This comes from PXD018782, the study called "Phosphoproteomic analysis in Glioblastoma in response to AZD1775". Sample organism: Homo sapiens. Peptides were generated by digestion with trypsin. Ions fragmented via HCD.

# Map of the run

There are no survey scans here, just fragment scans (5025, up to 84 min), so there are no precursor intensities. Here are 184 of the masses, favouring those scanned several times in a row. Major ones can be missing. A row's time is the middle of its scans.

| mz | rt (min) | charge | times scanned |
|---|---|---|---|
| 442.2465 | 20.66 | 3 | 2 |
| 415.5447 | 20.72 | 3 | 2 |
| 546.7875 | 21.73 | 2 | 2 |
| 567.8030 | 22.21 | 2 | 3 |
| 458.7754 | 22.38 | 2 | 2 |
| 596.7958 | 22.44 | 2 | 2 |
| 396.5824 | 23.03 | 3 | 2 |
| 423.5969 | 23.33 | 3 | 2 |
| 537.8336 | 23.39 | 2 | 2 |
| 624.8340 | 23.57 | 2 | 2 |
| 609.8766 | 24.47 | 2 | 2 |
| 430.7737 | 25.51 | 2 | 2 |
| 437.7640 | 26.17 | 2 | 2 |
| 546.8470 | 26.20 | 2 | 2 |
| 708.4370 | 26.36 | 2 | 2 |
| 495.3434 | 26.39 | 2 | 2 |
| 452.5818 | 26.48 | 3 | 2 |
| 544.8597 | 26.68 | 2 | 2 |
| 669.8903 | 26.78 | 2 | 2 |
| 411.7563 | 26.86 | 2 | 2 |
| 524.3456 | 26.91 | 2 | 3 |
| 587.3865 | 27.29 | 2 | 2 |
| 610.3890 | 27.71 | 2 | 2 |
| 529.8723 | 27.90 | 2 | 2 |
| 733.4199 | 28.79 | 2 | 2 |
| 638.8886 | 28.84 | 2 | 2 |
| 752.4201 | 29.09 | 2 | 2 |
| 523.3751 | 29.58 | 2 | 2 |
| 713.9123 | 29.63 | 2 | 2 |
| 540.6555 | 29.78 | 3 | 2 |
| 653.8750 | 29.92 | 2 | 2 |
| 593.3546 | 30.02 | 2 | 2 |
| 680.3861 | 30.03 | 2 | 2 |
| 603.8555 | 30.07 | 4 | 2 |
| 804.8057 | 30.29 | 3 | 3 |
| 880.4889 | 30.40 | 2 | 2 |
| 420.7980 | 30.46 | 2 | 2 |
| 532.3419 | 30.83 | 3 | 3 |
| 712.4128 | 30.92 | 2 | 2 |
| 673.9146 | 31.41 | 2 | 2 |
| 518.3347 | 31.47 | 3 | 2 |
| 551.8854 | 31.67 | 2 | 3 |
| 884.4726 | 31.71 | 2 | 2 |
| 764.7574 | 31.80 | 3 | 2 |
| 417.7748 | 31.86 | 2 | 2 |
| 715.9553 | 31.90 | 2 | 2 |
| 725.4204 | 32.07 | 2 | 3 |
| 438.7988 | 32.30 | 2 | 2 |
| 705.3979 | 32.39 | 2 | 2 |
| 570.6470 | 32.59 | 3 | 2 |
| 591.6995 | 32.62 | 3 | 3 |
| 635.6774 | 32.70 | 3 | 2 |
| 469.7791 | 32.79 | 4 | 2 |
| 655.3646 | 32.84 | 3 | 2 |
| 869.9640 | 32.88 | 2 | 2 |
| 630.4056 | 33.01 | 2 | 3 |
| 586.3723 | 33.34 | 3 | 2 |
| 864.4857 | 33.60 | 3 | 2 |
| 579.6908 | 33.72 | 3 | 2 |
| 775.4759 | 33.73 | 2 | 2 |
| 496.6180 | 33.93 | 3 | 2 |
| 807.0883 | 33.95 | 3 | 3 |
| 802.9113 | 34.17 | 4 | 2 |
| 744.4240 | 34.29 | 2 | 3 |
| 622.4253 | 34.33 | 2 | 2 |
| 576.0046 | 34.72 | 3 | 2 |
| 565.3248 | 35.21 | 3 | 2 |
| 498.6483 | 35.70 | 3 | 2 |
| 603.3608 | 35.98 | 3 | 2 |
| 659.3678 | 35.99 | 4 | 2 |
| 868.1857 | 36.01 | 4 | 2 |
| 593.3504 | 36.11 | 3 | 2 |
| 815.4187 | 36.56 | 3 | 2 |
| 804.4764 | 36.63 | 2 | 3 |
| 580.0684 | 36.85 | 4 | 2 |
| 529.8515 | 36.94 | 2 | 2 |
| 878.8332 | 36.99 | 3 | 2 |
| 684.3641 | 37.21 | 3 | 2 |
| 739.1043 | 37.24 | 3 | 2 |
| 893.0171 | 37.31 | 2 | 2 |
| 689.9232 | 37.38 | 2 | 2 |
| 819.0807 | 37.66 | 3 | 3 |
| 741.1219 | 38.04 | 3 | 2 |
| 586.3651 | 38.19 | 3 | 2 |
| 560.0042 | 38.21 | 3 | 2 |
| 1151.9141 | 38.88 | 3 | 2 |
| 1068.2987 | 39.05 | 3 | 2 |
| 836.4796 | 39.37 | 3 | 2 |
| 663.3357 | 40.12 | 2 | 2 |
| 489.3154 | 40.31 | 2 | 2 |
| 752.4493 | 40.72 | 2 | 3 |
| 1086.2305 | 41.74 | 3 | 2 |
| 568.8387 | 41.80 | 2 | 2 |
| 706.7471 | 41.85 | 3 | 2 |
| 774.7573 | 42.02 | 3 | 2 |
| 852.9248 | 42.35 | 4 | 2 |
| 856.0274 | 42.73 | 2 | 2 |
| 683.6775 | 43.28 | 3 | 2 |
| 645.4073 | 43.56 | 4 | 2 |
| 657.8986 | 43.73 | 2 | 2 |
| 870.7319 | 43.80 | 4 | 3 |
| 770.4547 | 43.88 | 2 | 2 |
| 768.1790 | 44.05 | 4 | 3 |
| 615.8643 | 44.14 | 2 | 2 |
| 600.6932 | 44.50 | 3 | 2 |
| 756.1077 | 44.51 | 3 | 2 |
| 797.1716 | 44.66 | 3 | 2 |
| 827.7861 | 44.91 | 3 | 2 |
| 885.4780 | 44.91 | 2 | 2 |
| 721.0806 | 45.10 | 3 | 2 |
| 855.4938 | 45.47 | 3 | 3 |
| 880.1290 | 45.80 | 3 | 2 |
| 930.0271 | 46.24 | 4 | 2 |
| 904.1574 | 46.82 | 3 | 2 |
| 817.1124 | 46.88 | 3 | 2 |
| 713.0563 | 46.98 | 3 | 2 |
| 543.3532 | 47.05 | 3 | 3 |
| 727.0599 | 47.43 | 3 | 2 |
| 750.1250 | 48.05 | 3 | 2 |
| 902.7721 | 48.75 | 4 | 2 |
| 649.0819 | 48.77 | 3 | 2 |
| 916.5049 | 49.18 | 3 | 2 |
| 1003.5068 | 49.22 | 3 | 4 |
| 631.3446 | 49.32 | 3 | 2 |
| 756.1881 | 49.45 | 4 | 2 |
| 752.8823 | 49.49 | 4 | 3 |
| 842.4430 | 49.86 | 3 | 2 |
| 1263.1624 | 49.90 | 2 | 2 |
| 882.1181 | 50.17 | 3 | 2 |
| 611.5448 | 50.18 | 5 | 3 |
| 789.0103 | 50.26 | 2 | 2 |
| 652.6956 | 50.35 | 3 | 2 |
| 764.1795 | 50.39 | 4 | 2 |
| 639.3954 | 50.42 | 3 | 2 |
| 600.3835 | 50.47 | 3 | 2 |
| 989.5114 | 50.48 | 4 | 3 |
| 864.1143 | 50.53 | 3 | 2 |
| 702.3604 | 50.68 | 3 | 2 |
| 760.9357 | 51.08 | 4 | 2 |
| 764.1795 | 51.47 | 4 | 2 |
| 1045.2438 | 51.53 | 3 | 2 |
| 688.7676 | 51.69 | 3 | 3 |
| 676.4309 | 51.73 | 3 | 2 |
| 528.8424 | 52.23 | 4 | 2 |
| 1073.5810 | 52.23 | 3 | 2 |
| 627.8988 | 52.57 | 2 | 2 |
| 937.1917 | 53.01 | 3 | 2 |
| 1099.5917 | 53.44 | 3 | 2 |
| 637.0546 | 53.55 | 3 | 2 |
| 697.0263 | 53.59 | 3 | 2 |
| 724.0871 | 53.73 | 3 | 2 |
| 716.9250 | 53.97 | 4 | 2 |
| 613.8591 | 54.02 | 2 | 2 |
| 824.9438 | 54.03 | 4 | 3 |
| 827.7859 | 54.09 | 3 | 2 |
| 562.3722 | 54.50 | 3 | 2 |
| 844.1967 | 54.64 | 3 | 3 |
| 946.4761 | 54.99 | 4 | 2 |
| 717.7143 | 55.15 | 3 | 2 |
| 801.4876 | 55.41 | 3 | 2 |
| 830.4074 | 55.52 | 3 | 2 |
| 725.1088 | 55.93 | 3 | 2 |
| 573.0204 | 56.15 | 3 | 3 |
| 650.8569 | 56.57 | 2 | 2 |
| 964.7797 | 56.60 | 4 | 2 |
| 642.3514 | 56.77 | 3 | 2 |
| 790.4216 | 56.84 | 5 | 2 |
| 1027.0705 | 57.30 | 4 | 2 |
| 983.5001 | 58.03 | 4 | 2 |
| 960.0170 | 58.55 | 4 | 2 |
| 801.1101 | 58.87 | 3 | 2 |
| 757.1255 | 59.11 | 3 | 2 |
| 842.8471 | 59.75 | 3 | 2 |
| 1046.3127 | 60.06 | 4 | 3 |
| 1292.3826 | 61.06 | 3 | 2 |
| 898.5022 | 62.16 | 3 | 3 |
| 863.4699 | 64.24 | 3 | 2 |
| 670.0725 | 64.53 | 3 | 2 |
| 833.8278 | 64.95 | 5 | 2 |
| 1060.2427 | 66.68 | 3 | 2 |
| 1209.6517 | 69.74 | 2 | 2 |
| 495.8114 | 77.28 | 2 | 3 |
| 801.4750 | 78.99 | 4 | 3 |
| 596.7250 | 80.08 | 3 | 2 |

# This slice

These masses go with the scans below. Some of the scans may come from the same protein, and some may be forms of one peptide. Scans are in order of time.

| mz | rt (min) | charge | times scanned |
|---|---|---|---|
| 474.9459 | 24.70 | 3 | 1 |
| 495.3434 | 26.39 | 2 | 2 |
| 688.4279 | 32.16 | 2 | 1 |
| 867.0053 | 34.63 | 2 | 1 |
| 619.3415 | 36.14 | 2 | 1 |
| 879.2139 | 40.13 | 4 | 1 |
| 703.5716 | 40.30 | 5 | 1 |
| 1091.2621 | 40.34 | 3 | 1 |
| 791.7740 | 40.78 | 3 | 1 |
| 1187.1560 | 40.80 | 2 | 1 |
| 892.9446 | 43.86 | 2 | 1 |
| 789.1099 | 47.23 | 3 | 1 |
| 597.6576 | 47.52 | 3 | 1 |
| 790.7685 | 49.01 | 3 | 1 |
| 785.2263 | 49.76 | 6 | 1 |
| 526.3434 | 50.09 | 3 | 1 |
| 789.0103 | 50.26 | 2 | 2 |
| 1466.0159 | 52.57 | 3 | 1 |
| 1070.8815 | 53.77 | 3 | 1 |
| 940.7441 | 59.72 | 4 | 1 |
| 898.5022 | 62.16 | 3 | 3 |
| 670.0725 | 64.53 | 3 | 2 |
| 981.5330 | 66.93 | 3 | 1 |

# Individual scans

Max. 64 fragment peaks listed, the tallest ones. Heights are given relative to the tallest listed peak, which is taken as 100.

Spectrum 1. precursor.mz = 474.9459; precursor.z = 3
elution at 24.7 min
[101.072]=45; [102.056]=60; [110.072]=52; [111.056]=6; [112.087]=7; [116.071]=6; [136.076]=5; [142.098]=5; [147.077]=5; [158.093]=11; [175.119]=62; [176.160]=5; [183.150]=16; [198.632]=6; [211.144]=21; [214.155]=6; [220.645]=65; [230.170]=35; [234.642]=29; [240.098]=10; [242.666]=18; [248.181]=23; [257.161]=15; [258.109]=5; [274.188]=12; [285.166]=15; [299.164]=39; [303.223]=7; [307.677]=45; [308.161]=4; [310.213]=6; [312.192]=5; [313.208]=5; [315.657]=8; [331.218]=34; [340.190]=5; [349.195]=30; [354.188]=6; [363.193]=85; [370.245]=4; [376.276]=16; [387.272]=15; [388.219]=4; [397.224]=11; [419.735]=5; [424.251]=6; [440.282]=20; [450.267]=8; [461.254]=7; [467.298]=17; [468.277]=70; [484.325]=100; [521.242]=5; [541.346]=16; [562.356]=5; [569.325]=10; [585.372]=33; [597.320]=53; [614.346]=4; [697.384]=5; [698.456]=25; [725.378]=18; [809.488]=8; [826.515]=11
Top hit: (tmt)-THQTQPGIRR
Assignment confidence: 0.80
Not ruled out: none of these, probability 0.20
Interpreted peaks:
ion	m/z
immonium Q	101.072
immonium H	110.072
immonium R-NH3	112.087
y1-NH3	158.093
y1	175.119
cleaved tag	230.170
b2++	234.642
a1	303.223
y2-H2O	313.208
b1	331.218
b4-H2O++	340.190
b4++	349.195
a2	440.282
b2-H2O	450.267
b2	468.277
b4	697.384

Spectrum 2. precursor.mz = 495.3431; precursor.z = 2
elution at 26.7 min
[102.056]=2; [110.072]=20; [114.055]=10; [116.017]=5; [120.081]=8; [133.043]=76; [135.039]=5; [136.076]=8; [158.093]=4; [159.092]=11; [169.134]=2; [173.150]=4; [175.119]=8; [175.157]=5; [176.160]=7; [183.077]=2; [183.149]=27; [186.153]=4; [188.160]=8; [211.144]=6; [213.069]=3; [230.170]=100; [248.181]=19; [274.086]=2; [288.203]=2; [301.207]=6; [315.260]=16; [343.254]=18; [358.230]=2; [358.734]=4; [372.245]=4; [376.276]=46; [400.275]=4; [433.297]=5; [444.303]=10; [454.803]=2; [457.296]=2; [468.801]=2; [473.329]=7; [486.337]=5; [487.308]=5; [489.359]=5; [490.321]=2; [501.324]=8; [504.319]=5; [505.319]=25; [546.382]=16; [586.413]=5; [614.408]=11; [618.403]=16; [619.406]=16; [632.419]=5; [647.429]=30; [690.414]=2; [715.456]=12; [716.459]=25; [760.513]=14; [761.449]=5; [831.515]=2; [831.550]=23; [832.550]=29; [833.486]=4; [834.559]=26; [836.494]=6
Top hit: no confident match

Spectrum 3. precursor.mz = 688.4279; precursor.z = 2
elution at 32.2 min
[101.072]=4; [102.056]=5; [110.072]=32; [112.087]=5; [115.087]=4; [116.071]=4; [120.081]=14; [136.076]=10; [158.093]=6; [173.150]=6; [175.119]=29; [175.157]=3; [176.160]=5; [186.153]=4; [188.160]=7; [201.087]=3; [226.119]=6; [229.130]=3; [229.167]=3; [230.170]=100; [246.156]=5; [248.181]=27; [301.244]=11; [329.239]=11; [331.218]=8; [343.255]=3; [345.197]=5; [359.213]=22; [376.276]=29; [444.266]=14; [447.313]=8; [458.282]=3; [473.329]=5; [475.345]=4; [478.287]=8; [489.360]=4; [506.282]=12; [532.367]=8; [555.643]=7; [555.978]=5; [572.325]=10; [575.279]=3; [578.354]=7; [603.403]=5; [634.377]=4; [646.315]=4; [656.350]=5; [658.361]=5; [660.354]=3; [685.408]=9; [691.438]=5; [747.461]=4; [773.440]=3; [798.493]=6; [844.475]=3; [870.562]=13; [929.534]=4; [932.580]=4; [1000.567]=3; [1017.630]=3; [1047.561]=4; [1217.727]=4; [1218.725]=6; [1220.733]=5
Top hit: (tmt)-EFPGLAGVK(tmt)
Assignment confidence: 0.90
Interpreted peaks:
ion	m/z
immonium E	102.056
immonium F	120.081
cleaved tag	230.170
a1	331.218
b1	359.213
y1	376.276
y2	475.345
a2	478.287
b2	506.282
y3	532.367
y4	603.403
b4	660.354
b5	773.440
b6	844.475
y7	870.562
b8	1000.567
y8	1017.630
Probably co-isolated: (tmt)-VDQIIMAK(tmt), charge 2, m/z 688.42; its peaks: b2 444.266, y2 447.313, b3 572.325, y3 578.354, b4 685.408, y4 691.438, b5 798.493, b6 929.534, y6 932.580

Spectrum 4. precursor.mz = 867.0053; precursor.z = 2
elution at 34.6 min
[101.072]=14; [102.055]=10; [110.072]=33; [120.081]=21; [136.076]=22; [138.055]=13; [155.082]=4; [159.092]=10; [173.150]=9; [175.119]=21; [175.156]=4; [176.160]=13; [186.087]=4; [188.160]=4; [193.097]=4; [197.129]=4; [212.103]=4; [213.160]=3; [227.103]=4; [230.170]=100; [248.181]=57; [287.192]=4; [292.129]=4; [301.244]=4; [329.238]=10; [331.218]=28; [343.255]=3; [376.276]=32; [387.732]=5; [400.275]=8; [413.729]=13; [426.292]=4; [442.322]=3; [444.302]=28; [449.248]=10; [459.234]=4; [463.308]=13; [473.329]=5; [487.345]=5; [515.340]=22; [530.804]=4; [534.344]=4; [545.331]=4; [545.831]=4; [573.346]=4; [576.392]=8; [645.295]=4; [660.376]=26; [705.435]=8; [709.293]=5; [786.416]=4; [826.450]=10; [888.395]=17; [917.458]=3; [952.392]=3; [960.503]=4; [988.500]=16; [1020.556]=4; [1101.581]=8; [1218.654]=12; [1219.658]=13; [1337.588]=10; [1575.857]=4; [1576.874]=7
Top hit: (tmt)-TLAPTWEELSK(tmt)
Assignment confidence: 0.99
Interpreted peaks:
ion	m/z
immonium E	102.055
immonium W	159.092
cleaved tag	230.170
b1	331.218
y1	376.276
b2-H2O	426.292
b2	444.302
y2	463.308
a3	487.345
b3	515.340
y3	576.392
y4	705.435
y6	1020.556
y8	1218.654
y8 M+1	1219.658
Probably co-isolated: (tmt)-LTESPC(cam)ALVASQYGWSGNM(ox)ER, charge 3, m/z 867.75; its peaks: y1 175.119, b3 573.346, b4 660.376, y6 709.293, b6 917.458, y8 952.392, b7 988.500, b8 1101.581

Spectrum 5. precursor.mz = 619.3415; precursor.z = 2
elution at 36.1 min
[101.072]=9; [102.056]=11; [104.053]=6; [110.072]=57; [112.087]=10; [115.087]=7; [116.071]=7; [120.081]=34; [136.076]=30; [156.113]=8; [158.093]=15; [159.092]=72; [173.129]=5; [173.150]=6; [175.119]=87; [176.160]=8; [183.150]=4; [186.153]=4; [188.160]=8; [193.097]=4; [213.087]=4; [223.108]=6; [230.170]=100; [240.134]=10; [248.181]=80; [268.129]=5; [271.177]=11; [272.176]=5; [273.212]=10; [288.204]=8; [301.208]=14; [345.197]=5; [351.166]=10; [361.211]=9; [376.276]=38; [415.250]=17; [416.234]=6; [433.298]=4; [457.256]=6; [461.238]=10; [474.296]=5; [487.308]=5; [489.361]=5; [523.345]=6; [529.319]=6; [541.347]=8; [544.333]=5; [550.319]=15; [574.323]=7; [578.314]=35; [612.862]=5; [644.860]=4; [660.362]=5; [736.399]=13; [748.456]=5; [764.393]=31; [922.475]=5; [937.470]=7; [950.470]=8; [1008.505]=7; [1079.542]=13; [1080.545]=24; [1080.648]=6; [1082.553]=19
Top hit: (tmt)-ANYWWLR
Assignment confidence: 0.99
Interpreted peaks:
ion	m/z
immonium R-NH3	112.087
immonium Y	136.076
y1-NH3	158.093
immonium W	159.092
y1	175.119
cleaved tag	230.170
y2-NH3	271.177
a1	273.212
y2	288.204
b1	301.208
b2	415.250
y3-NH3	457.256
a3	550.319
b3	578.314
y4	660.362
a4	736.399
b4	764.393
a5	922.475
y6	937.470
b5	950.470

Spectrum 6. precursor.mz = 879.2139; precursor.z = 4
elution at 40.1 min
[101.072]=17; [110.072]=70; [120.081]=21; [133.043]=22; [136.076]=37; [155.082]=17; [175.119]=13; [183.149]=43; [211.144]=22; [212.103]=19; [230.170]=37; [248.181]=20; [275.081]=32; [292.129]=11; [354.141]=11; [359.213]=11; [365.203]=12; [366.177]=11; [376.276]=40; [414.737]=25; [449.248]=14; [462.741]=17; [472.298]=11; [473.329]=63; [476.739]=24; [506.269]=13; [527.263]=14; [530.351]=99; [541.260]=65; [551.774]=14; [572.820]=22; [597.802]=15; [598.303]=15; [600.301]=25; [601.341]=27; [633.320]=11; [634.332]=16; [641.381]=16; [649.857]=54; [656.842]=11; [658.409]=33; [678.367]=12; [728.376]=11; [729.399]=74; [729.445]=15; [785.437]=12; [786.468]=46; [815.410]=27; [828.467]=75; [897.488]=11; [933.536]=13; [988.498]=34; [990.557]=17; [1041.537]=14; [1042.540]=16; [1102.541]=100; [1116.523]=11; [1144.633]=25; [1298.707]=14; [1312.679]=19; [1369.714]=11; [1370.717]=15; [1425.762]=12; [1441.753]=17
Top hit: (tmt)-ELEQVC(cam)NPIISGLYQGAGGPGPGGFGAQGPK(tmt)
Assignment confidence: 0.99
Interpreted peaks:
ion	m/z
immonium Q	101.072
immonium F	120.081
immonium C(cam)	133.043
immonium Y	136.076
int(GP)	155.082
int(PI-CO)	183.149
int(PI)	211.144
int(NP)	212.103
cleaved tag	230.170
int(C(cam)N)	275.081
int(YQ)	292.129
b1	359.213
int(PGPGG)	366.177
y1	376.276
b2	472.298
y2	473.329
y3	530.351
y10++	572.820
b3	601.341
y4-NH3	641.381
y12++	649.857
y4	658.409
y13++	678.367
b4	729.399
y5	729.445
y6	786.468
b5	828.467
y7	933.536
b6	988.498
y8	990.557
b7	1102.541
y10	1144.633
y12	1298.707
b9	1312.679
b10	1425.762

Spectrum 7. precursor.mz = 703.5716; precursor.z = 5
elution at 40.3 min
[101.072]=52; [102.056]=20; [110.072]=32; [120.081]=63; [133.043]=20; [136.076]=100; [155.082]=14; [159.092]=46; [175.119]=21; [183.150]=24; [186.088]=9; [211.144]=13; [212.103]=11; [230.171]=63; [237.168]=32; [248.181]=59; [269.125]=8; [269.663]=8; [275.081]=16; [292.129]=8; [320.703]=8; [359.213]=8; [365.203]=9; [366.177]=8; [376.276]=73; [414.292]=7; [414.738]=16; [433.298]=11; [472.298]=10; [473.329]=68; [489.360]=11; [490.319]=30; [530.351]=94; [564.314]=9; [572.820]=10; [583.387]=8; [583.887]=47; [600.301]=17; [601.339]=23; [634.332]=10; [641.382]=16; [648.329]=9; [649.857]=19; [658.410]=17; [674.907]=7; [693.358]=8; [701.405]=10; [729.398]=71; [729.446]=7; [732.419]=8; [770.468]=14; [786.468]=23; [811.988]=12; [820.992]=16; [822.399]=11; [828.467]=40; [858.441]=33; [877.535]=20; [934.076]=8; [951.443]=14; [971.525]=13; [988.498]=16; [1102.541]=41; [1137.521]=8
The same neutral mass as scan 6, in a different charge state and at about the same time. Shared peaks include that scan's y1, y2, y3, y4, y5, y6, y10++ and y12++.
Top hit: (tmt)-ELEQVC(cam)NPIISGLYQGAGGPGPGGFGAQGPK(tmt)
Assignment confidence: 0.99
Interpreted peaks:
ion	m/z
immonium Q	101.072
immonium E	102.056
immonium F	120.081
immonium C(cam)	133.043
immonium Y	136.076
int(GP)	155.082
int(PI-CO)	183.150
int(QG)	186.088
int(PI)	211.144
int(NP)	212.103
cleaved tag	230.171
y2++	237.168
int(GGPG)	269.125
int(C(cam)N)	275.081
int(YQ)	292.129
b1	359.213
int(PGPGG)	366.177
y1	376.276
b2	472.298
y2	473.329
y3	530.351
y10++	572.820
b3	601.339
y4-NH3	641.382
y12++	649.857
y4	658.410
a4	701.405
b4	729.398
y5	729.446
y6	786.468
b5	828.467
b6	988.498
b7	1102.541

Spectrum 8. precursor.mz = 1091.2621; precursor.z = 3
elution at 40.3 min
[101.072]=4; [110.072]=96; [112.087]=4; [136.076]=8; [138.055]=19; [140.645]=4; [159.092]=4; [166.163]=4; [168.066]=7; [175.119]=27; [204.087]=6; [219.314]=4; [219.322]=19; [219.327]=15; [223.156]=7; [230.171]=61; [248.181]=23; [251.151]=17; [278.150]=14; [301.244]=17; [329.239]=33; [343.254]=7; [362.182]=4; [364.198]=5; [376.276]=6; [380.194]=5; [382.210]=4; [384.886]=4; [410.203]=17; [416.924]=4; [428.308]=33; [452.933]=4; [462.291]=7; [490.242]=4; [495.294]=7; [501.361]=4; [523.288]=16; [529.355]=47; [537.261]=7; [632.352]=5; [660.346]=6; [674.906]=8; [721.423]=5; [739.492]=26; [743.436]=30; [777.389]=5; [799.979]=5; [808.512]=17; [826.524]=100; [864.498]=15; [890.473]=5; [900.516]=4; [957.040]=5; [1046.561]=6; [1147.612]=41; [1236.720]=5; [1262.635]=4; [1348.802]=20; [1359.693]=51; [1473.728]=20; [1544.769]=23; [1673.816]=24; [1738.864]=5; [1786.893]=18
Top hit: (tmt)-VVTPLSPPTNLHLEANPDTGVLTVSWER
Assignment confidence: 0.99
Interpreted peaks:
ion	m/z
immonium H	110.072
immonium R-NH3	112.087
immonium W	159.092
y1	175.119
int(LH-CO)	223.156
cleaved tag	230.171
int(LH)	251.151
a1	301.244
b1	329.239
y6-H2O++	380.194
int(PPTN)	410.203
b2	428.308
y3	490.242
a3	501.361
int(PPTNL)	523.288
b3	529.355
int(PPTNLH)	660.346
b5	739.492
b12++	743.436
y6	777.389
b13++	799.979
b6-H2O	808.512
b6	826.524
b14++	864.498
y7	890.473
b16++	957.040
y9	1046.561
y10	1147.612
y11	1262.635
b11	1348.802
y12	1359.693
y13	1473.728
y14	1544.769
y15	1673.816
y16	1786.893

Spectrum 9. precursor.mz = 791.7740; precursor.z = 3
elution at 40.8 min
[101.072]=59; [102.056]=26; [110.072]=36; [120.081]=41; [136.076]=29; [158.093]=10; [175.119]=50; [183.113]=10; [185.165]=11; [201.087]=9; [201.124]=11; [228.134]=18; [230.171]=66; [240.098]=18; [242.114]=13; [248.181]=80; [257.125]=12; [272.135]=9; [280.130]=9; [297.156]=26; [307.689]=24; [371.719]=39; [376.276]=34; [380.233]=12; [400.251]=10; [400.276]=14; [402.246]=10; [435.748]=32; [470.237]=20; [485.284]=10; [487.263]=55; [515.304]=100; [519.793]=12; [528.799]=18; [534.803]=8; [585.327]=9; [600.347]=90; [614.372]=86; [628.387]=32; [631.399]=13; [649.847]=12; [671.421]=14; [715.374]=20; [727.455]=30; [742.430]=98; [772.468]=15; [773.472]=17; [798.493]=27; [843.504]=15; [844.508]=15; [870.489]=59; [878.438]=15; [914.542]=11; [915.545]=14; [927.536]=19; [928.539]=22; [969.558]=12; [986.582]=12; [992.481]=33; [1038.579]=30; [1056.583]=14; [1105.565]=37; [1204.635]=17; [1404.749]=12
Top hit: (tmt)-GIDVQQVSLVINYDLPTNR
Assignment confidence: 0.99
Interpreted peaks:
ion	m/z
immonium Q	101.072
immonium Y	136.076
y1-NH3	158.093
y1	175.119
int(SL-H2O)	183.113
int(SL)	201.124
int(VQ)	228.134
cleaved tag	230.171
int(QQ)	257.125
y2-NH3	272.135
b2	400.276
y4-NH3	470.237
y4	487.263
b3	515.304
y5	600.347
b4	614.372
y6	715.374
b5	742.430
b6	870.489
y7	878.438
b7	969.558
y8	992.481
b8-H2O	1038.579
b8	1056.583
y9	1105.565
y10	1204.635
y12	1404.749

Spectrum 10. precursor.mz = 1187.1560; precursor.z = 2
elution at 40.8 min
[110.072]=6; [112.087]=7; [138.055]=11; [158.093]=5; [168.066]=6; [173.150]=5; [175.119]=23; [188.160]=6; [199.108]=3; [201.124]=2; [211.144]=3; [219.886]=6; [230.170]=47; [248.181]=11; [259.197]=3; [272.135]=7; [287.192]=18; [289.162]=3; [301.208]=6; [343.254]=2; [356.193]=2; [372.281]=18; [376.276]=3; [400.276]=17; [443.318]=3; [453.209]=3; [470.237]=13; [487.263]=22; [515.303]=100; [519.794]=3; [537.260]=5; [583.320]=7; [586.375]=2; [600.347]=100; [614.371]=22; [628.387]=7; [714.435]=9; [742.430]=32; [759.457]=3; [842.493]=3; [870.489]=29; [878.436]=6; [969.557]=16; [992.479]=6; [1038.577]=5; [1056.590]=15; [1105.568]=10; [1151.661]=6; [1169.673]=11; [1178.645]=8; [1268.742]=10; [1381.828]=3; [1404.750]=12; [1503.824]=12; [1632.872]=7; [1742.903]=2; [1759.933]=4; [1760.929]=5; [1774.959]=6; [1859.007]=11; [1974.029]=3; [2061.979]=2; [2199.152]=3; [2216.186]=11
The same neutral mass as scan 9, in a different charge state and at about the same time. Shared peaks include that scan's b8, y1, y4, y5, y7, y8, y9 and y12.
Top hit: (tmt)-GIDVQQVSLVINYDLPTNR
Assignment confidence: 0.99
Interpreted peaks:
ion	m/z
immonium R-NH3	112.087
y1-NH3	158.093
y1	175.119
int(PT)	199.108
int(SL)	201.124
int(LP)	211.144
cleaved tag	230.170
a1	259.197
y2-NH3	272.135
b1	287.192
y2	289.162
int(VQQ)	356.193
a2	372.281
b2	400.276
y4-NH3	470.237
y4	487.263
b3	515.303
y5-NH3	583.320
a4	586.375
y5	600.347
b4	614.371
a5	714.435
b5	742.430
a6	842.493
b6	870.489
y7	878.436
b7	969.557
y8	992.479
b8-H2O	1038.577
b8	1056.590
y9	1105.568
b9-H2O	1151.661
b9	1169.673
parent-NH3++	1178.645
b10	1268.742
b11	1381.828
y12	1404.750
y13	1503.824
y15-NH3	1742.903
y15	1759.933
y15 M+1	1760.929
y16	1859.007
y17	1974.029

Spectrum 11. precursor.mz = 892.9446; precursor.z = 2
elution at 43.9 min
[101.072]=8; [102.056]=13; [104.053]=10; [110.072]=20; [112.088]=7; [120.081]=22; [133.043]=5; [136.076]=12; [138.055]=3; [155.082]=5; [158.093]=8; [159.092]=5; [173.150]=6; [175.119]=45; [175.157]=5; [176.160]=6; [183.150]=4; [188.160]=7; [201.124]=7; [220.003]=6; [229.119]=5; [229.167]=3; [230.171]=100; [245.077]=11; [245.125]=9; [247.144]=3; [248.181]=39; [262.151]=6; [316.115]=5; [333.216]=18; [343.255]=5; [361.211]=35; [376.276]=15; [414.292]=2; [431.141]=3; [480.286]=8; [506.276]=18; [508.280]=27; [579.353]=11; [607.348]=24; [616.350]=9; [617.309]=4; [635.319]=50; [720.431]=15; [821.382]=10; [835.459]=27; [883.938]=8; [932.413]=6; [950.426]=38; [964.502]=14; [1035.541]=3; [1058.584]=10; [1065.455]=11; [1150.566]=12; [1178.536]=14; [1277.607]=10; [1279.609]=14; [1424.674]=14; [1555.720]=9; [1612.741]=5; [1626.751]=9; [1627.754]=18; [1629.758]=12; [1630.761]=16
Top hit: (tmt)-MFVLDEADEMLSR
Assignment confidence: 0.99
Interpreted peaks:
ion	m/z
immonium E	102.056
immonium M	104.053
immonium R-NH3	112.088
immonium F	120.081
y1-NH3	158.093
y1	175.119
int(LS)	201.124
int(LD)	229.119
cleaved tag	230.171
int(DE)	245.077
y2-NH3	245.125
int(FV)	247.144
y2	262.151
int(DEA)	316.115
a1	333.216
b1	361.211
int(DEAD)	431.141
a2	480.286
y4	506.276
b2	508.280
a3	579.353
b3	607.348
y5-H2O	617.309
y5	635.319
b4	720.431
y7	821.382
b5	835.459
parent-H2O++	883.938
y8-H2O	932.413
y8	950.426
b6	964.502
b7	1035.541
y9	1065.455
b8	1150.566
y10	1178.536
y11	1277.607
b9	1279.609
y12	1424.674

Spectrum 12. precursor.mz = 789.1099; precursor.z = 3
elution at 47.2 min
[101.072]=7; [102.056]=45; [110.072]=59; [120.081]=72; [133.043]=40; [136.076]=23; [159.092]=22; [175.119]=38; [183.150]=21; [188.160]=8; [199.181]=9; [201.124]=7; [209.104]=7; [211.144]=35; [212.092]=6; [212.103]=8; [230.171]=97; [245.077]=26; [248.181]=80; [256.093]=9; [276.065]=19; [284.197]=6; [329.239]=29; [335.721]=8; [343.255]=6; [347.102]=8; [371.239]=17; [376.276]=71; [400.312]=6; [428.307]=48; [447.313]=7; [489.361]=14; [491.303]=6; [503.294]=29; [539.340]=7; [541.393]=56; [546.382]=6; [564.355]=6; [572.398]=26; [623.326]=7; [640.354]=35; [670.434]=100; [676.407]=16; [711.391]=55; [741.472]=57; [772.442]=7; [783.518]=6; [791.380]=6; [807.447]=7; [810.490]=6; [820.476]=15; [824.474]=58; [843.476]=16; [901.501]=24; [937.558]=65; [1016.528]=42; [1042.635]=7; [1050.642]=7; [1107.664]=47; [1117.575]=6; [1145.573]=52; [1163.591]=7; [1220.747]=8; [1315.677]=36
Top hit: (tmt)-VVIEAC(cam)DELGIILAHTNLR
Assignment confidence: 0.99
Interpreted peaks:
ion	m/z
immonium E	102.056
immonium H	110.072
immonium C(cam)	133.043
y1	175.119
int(AH)	209.104
cleaved tag	230.171
int(DE)	245.077
int(C(cam)D)	276.065
int(LGI)	284.197
b1	329.239
int(AC(cam)D)	347.102
a2	400.312
b2	428.307
y4	503.294
b3	541.393
y5-NH3	623.326
y5	640.354
b4	670.434
y6	711.391
b5	741.472
y7-NH3	807.447
y7	824.474
b6	901.501
y8	937.558
b7	1016.528
y9	1050.642
y10	1107.664
a8	1117.575
b8	1145.573
y11	1220.747
b10	1315.677

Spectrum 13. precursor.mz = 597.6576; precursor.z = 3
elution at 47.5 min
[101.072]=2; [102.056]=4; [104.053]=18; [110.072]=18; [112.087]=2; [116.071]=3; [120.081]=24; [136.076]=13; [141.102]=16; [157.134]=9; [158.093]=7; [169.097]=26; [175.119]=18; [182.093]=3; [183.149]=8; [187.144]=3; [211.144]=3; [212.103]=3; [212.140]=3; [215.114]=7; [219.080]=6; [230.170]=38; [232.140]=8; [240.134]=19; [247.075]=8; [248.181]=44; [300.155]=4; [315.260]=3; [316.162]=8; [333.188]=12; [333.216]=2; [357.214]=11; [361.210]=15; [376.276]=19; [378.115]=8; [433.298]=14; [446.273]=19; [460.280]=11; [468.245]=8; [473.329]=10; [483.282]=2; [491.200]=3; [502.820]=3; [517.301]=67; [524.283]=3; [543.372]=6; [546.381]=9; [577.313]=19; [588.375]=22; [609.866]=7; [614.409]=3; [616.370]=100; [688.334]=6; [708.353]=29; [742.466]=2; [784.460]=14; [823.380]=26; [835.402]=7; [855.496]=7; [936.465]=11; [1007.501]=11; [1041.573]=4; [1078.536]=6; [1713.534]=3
Top hit: (tmt)-MVGVPAALDMMLTGR
Assignment confidence: 0.99
Interpreted peaks:
ion	m/z
immonium M	104.053
immonium R-NH3	112.087
int(PA-CO)	141.102
y1-NH3	158.093
int(PA)	169.097
y1	175.119
y2-NH3	215.114
int(DM-CO)	219.080
cleaved tag	230.170
y2	232.140
int(PAA)	240.134
int(DM)	247.075
int(ALD)	300.155
y3-NH3	316.162
y3	333.188
a1	333.216
b1	361.210
int(DMM)	378.115
y4	446.273
b2	460.280
int(PAALD)	468.245
int(LDMM)	491.200
b3	517.301
y5	577.313
a4	588.375
b4	616.370
y6	708.353
b6	784.460
y7	823.380
b7	855.496
y8	936.465
y9	1007.501
y10	1078.536

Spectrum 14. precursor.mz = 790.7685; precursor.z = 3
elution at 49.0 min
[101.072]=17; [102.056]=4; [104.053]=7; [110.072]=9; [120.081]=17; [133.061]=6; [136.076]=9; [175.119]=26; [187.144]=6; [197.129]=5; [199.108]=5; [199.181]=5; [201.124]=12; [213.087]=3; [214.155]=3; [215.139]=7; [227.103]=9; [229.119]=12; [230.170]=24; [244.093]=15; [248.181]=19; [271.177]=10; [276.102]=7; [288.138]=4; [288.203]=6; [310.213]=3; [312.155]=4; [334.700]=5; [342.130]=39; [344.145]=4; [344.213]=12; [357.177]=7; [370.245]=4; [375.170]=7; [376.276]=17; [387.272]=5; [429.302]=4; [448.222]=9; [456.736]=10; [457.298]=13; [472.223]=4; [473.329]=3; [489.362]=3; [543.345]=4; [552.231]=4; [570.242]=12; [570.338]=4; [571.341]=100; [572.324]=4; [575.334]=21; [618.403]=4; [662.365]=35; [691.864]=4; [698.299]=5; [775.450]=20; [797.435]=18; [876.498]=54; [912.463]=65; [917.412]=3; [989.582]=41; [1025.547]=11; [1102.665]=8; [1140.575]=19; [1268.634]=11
Top hit: (tmt)-NLNPEDIDQLITISGMVIR
Assignment confidence: 0.99
Interpreted peaks:
ion	m/z
immonium Q	101.072
immonium E	102.056
immonium M	104.053
y1	175.119
int(IT-CO)	187.144
int(IT-H2O)	197.129
int(PE-CO)	199.108
int(IS)	201.124
int(IT)	215.139
int(PE)	227.103
int(DI)	229.119
cleaved tag	230.170
int(DQ)	244.093
y2-NH3	271.177
int(SGM)	276.102
int(GMV)	288.138
y2	288.203
int(PED)	342.130
int(DID)	344.145
b1	344.213
int(IDQ)	357.177
y3-NH3	370.245
int(SGMV)	375.170
y3	387.272
a2	429.302
b2	457.298
a3	543.345
int(PEDID)	570.242
b3	571.341
y5	575.334
y6	662.365
int(PEDIDQ)	698.299
y7	775.450
b5	797.435
y8	876.498
b6	912.463
y9	989.582
b7	1025.547
y10	1102.665
b8	1140.575
b9	1268.634

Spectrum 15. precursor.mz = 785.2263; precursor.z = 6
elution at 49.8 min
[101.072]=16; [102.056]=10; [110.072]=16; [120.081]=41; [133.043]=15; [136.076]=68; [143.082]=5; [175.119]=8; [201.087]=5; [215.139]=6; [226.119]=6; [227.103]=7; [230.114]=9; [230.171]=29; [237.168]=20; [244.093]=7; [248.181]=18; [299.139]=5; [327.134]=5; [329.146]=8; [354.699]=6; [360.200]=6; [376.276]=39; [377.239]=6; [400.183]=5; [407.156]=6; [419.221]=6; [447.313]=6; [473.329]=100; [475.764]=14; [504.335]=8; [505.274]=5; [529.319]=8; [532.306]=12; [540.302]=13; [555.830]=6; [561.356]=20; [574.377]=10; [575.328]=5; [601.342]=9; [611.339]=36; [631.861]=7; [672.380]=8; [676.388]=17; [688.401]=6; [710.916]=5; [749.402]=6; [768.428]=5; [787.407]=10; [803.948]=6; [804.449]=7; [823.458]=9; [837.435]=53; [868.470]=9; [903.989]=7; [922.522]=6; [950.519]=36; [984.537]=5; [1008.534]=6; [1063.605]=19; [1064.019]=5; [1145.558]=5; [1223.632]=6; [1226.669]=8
Top hit: unknown
Several fragments fit a peptide of similar m/z: (tmt)-VAEFFQGVDVIVNASSVEDIDAGAIGQR, charge 4, m/z 784.66; its peaks: y1 175.119, y3 360.200, b3 529.319, y6 601.342, y7 672.380, b4 676.388, y8 787.407, b5 823.458, b7 1008.534

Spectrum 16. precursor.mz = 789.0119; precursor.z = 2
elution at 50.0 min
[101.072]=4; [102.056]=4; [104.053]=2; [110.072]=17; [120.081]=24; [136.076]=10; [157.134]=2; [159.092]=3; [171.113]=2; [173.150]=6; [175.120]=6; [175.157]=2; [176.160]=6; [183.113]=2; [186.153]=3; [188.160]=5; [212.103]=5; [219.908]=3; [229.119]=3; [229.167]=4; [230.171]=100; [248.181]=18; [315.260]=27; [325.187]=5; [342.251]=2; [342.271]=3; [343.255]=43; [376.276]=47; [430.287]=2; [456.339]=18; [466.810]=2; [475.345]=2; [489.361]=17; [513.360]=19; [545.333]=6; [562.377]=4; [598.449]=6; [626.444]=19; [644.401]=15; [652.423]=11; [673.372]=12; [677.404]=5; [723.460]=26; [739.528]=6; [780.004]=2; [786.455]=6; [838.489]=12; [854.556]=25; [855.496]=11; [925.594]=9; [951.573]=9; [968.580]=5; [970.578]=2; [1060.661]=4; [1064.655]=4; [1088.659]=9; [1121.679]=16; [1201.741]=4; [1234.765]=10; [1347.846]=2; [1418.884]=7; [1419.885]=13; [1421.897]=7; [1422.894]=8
Top hit: (tmt)-ILGLLDAYLK(tmt)
Assignment confidence: 0.99
Interpreted peaks:
ion	m/z
immonium Y	136.076
int(LG)	171.113
int(LD)	229.119
cleaved tag	230.171
a1	315.260
b1	343.255
y1	376.276
b2	456.339
y2	489.361
b3	513.360
a4	598.449
b4	626.444
y3	652.423
y4	723.460
b5	739.528
parent-H2O++	780.004
y5	838.489
b6	854.556
b7	925.594
y6	951.573
a8	1060.661
y7	1064.655
b8	1088.659
y8	1121.679
b9	1201.741
y9	1234.765

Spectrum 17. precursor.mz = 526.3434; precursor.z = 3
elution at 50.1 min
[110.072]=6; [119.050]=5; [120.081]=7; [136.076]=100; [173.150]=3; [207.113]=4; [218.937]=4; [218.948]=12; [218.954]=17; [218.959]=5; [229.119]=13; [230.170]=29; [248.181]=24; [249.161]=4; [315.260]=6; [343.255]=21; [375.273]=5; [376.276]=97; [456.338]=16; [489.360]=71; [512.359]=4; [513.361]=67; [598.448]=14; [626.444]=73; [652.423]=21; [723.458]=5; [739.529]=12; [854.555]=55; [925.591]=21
The same neutral mass as scan 16, at another charge and at about the same time. Shared peaks include scan 16's b4, b5, b6, b7, y1, y2, y3 and y4.
Top hit: (tmt)-ILGLLDAYLK(tmt)
Assignment confidence: 0.99
Interpreted peaks:
ion	m/z
immonium Y	136.076
int(LD)	229.119
cleaved tag	230.170
a1	315.260
b1	343.255
y1	376.276
b2	456.338
y2	489.360
b3	513.361
a4	598.448
b4	626.444
y3	652.423
y4	723.458
b5	739.529
b6	854.555
b7	925.591

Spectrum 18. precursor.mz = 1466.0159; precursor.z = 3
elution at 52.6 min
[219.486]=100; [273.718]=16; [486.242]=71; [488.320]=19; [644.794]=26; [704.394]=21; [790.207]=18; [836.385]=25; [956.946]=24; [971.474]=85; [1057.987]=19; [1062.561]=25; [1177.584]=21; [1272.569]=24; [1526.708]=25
Top hit: (tmt)-SRDNGPDGMEPEGVIESNWNEIVDSFDDMNLSESLLR
Assignment confidence: 0.60
Not ruled out: none of these, probability 0.40
Interpreted peaks:
ion	m/z
b7++	486.242
y4	488.320
b10++	644.794
y6	704.394
b16++	956.946
b7	971.474
y9	1062.561
y10	1177.584
y13	1526.708

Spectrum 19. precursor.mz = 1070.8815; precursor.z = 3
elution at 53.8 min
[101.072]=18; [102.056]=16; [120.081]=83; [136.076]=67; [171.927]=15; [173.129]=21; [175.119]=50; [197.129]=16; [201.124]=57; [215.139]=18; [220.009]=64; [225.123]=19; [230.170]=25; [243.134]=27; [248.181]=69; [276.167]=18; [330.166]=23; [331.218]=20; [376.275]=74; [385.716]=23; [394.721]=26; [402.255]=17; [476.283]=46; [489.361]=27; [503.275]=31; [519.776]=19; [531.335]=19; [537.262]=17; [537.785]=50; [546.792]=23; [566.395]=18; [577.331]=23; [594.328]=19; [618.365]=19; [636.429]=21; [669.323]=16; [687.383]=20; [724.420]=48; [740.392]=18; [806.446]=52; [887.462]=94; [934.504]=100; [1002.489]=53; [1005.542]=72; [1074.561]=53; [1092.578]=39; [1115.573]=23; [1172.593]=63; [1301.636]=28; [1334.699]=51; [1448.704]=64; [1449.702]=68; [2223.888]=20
Top hit: (tmt)-TLSSSTQASLEIDSLFEGIDFYTSITR
Assignment confidence: 0.99
Interpreted peaks:
ion	m/z
immonium Q	101.072
immonium E	102.056
immonium F	120.081
immonium Y	136.076
int(LS-CO)	173.129
y1	175.119
int(IT-H2O)	197.129
int(LS)	201.124
int(IT)	215.139
int(LE-H2O)	225.123
cleaved tag	230.170
int(LE)	243.134
y2	276.167
int(SLE)	330.166
b1	331.218
y4	476.283
b3	531.335
y5	577.331
b4	618.365
b5-H2O	687.383
y6	740.392
b6	806.446
y7	887.462
b7	934.504
y8	1002.489
b8	1005.542
b9-H2O	1074.561
b9	1092.578
y9	1115.573
y10	1172.593
y11	1301.636
b11	1334.699
y12	1448.704
y12 M+1	1449.702

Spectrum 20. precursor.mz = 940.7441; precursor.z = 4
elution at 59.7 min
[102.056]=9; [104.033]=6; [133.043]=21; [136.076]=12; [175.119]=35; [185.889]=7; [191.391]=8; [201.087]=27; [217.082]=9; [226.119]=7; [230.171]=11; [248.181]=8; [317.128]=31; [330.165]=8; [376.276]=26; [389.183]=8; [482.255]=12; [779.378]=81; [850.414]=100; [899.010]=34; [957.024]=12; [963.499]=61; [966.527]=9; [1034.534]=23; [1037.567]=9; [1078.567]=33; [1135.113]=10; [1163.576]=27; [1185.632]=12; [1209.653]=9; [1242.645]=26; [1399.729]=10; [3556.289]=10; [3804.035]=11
Top hit: (tmt)-TAFDDAIAELDTLNEDSYK(tmt)DSTLIMQLLR
Assignment confidence: 0.90
Interpreted peaks:
ion	m/z
immonium E	102.056
immonium Y	136.076
y1	175.119
int(AE)	201.087
int(DT)	217.082
cleaved tag	230.171
int(LDT)	330.165
b5	779.378
b6	850.414
y13++	899.010
b7	963.499
b8	1034.534
b9	1163.576
y19++	1242.645

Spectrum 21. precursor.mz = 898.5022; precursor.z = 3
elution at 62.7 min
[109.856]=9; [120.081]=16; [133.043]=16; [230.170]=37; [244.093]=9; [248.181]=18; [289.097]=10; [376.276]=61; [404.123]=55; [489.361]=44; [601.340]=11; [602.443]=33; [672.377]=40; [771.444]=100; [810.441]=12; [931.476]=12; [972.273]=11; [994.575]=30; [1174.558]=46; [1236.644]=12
Top hit: (tmt)-ELEAVC(cam)QDVLSLLDNYLIK(tmt)
Assignment confidence: 0.99
Interpreted peaks:
ion	m/z
immonium C(cam)	133.043
cleaved tag	230.170
int(QD)	244.093
int(C(cam)Q)	289.097
y1	376.276
int(C(cam)QD)	404.123
y2	489.361
b3	601.340
y3	602.443
b4	672.377
b5	771.444
b6	931.476
y6	994.575
b8	1174.558

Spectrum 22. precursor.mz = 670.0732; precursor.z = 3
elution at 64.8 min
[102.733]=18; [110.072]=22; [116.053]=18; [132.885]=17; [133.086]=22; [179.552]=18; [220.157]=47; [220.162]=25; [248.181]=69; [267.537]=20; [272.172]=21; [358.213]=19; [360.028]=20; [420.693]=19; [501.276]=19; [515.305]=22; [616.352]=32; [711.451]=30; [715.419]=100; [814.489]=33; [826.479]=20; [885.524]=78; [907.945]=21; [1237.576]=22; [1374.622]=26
Top hit: (tmt)-GLDTVVALLADVVLQPR
Assignment confidence: 0.99
Interpreted peaks:
ion	m/z
y2	272.172
b3	515.305
b4	616.352
y6	711.451
b5	715.419
b6	814.489
y7	826.479
b7	885.524

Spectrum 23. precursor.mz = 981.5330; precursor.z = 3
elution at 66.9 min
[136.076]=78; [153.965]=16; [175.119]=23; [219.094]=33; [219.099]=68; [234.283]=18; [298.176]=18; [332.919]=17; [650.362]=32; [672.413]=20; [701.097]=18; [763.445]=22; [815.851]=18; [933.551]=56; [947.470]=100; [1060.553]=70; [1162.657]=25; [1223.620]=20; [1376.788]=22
Top hit: (tmt)-LDTLC(cam)DLYETLTITQAVIFINTR
Assignment confidence: 0.45
Not ruled out: (tmt)-LDTLC(cam)DLYETLTITQAVIFLNTR, probability 0.45
The I/L forms fit the peaks equally well.
Interpreted peaks under the best match:
ion	m/z
immonium Y	136.076
y1	175.119
y5	650.362
b4	672.413
y6	763.445
y8	933.551
b6	947.470
b7	1060.553
y10	1162.657
b8	1223.620
y12	1376.788

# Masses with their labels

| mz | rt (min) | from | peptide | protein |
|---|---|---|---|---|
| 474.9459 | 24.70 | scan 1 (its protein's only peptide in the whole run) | (tmt)-THQTQPGIRR (uncertain) | NET1, if the peptide is right (rests on one peptide) |
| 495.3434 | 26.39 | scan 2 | not assigned | - |
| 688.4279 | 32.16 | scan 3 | (tmt)-EFPGLAGVK(tmt) | TXNDC5 |
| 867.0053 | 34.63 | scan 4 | (tmt)-TLAPTWEELSK(tmt) | TXNDC5 |
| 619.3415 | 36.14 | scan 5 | (tmt)-ANYWWLR | ATIC |
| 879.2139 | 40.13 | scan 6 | (tmt)-ELEQVC(cam)NPIISGLYQGAGGPGPGGFGAQGPK(tmt) | HSPA1A |
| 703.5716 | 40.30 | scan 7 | (tmt)-ELEQVC(cam)NPIISGLYQGAGGPGPGGFGAQGPK(tmt) | HSPA1A |
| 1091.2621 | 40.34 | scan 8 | (tmt)-VVTPLSPPTNLHLEANPDTGVLTVSWER | FN1 |
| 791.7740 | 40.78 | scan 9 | (tmt)-GIDVQQVSLVINYDLPTNR | EIF4A1 (or a close relative) |
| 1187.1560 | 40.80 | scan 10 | (tmt)-GIDVQQVSLVINYDLPTNR | EIF4A1 (or a close relative) |
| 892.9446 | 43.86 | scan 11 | (tmt)-MFVLDEADEMLSR | EIF4A1 (or a close relative) |
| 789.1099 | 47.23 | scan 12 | (tmt)-VVIEAC(cam)DELGIILAHTNLR | ATIC |
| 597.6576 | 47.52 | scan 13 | (tmt)-MVGVPAALDMMLTGR | HADHA |
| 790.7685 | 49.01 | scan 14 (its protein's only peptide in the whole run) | (tmt)-NLNPEDIDQLITISGMVIR | MCM4 (rests on one peptide) |
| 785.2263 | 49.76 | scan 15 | not assigned | - |
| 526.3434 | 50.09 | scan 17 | (tmt)-ILGLLDAYLK(tmt) | EEF1G |
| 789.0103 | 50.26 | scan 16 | (tmt)-ILGLLDAYLK(tmt) | EEF1G |
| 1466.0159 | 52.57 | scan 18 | (tmt)-SRDNGPDGMEPEGVIESNWNEIVDSFDDMNLSESLLR (uncertain) | EIF4A1, if the peptide is right |
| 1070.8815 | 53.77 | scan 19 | (tmt)-TLSSSTQASLEIDSLFEGIDFYTSITR | HSPA1A |
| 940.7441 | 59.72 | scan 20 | (tmt)-TAFDDAIAELDTLNEDSYK(tmt)DSTLIMQLLR | YWHAG |
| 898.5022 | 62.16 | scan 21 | (tmt)-ELEAVC(cam)QDVLSLLDNYLIK(tmt) | YWHAG |
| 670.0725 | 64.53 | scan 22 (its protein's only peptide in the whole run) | (tmt)-GLDTVVALLADVVLQPR | PMPCA (rests on one peptide) |
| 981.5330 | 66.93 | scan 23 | (tmt)-LDTLC(cam)DLYETLTITQAVIFINTR (I or L uncertain) | EIF4A1 (or a close relative) |

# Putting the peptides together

- Scans 3 and 4: 2 peptides of Thioredoxin domain-containing protein 5 (TXNDC5, Q8NBS9). These scans cover residues 355-365 and 367-375 of its 432 residues.
- Scans 5 and 12: 2 peptides of Bifunctional purine biosynthesis protein ATIC (ATIC, P31939). These scans cover residues 462-468 and 570-588 of its 592 residues.
- Scans 6, 7 and 19: 2 peptides of Heat shock 70 kDa protein 1A (HSPA1A, P0DMV8). These scans cover residues 273-299 and 598-628 of its 641 residues.
- Scans 9, 10, 11 and 23: 3 peptides of Eukaryotic initiation factor 4A-I (EIF4A1, P60842). These scans cover residues 178-190, 260-282 and 335-353 of its 406 residues. Each could also come from a close relative. Scan 18 may belong here too.
- Scans 20 and 21: 2 peptides of 14-3-3 protein gamma (YWHAG, P61981). These scans cover residues 92-110 and 199-227 of its 247 residues.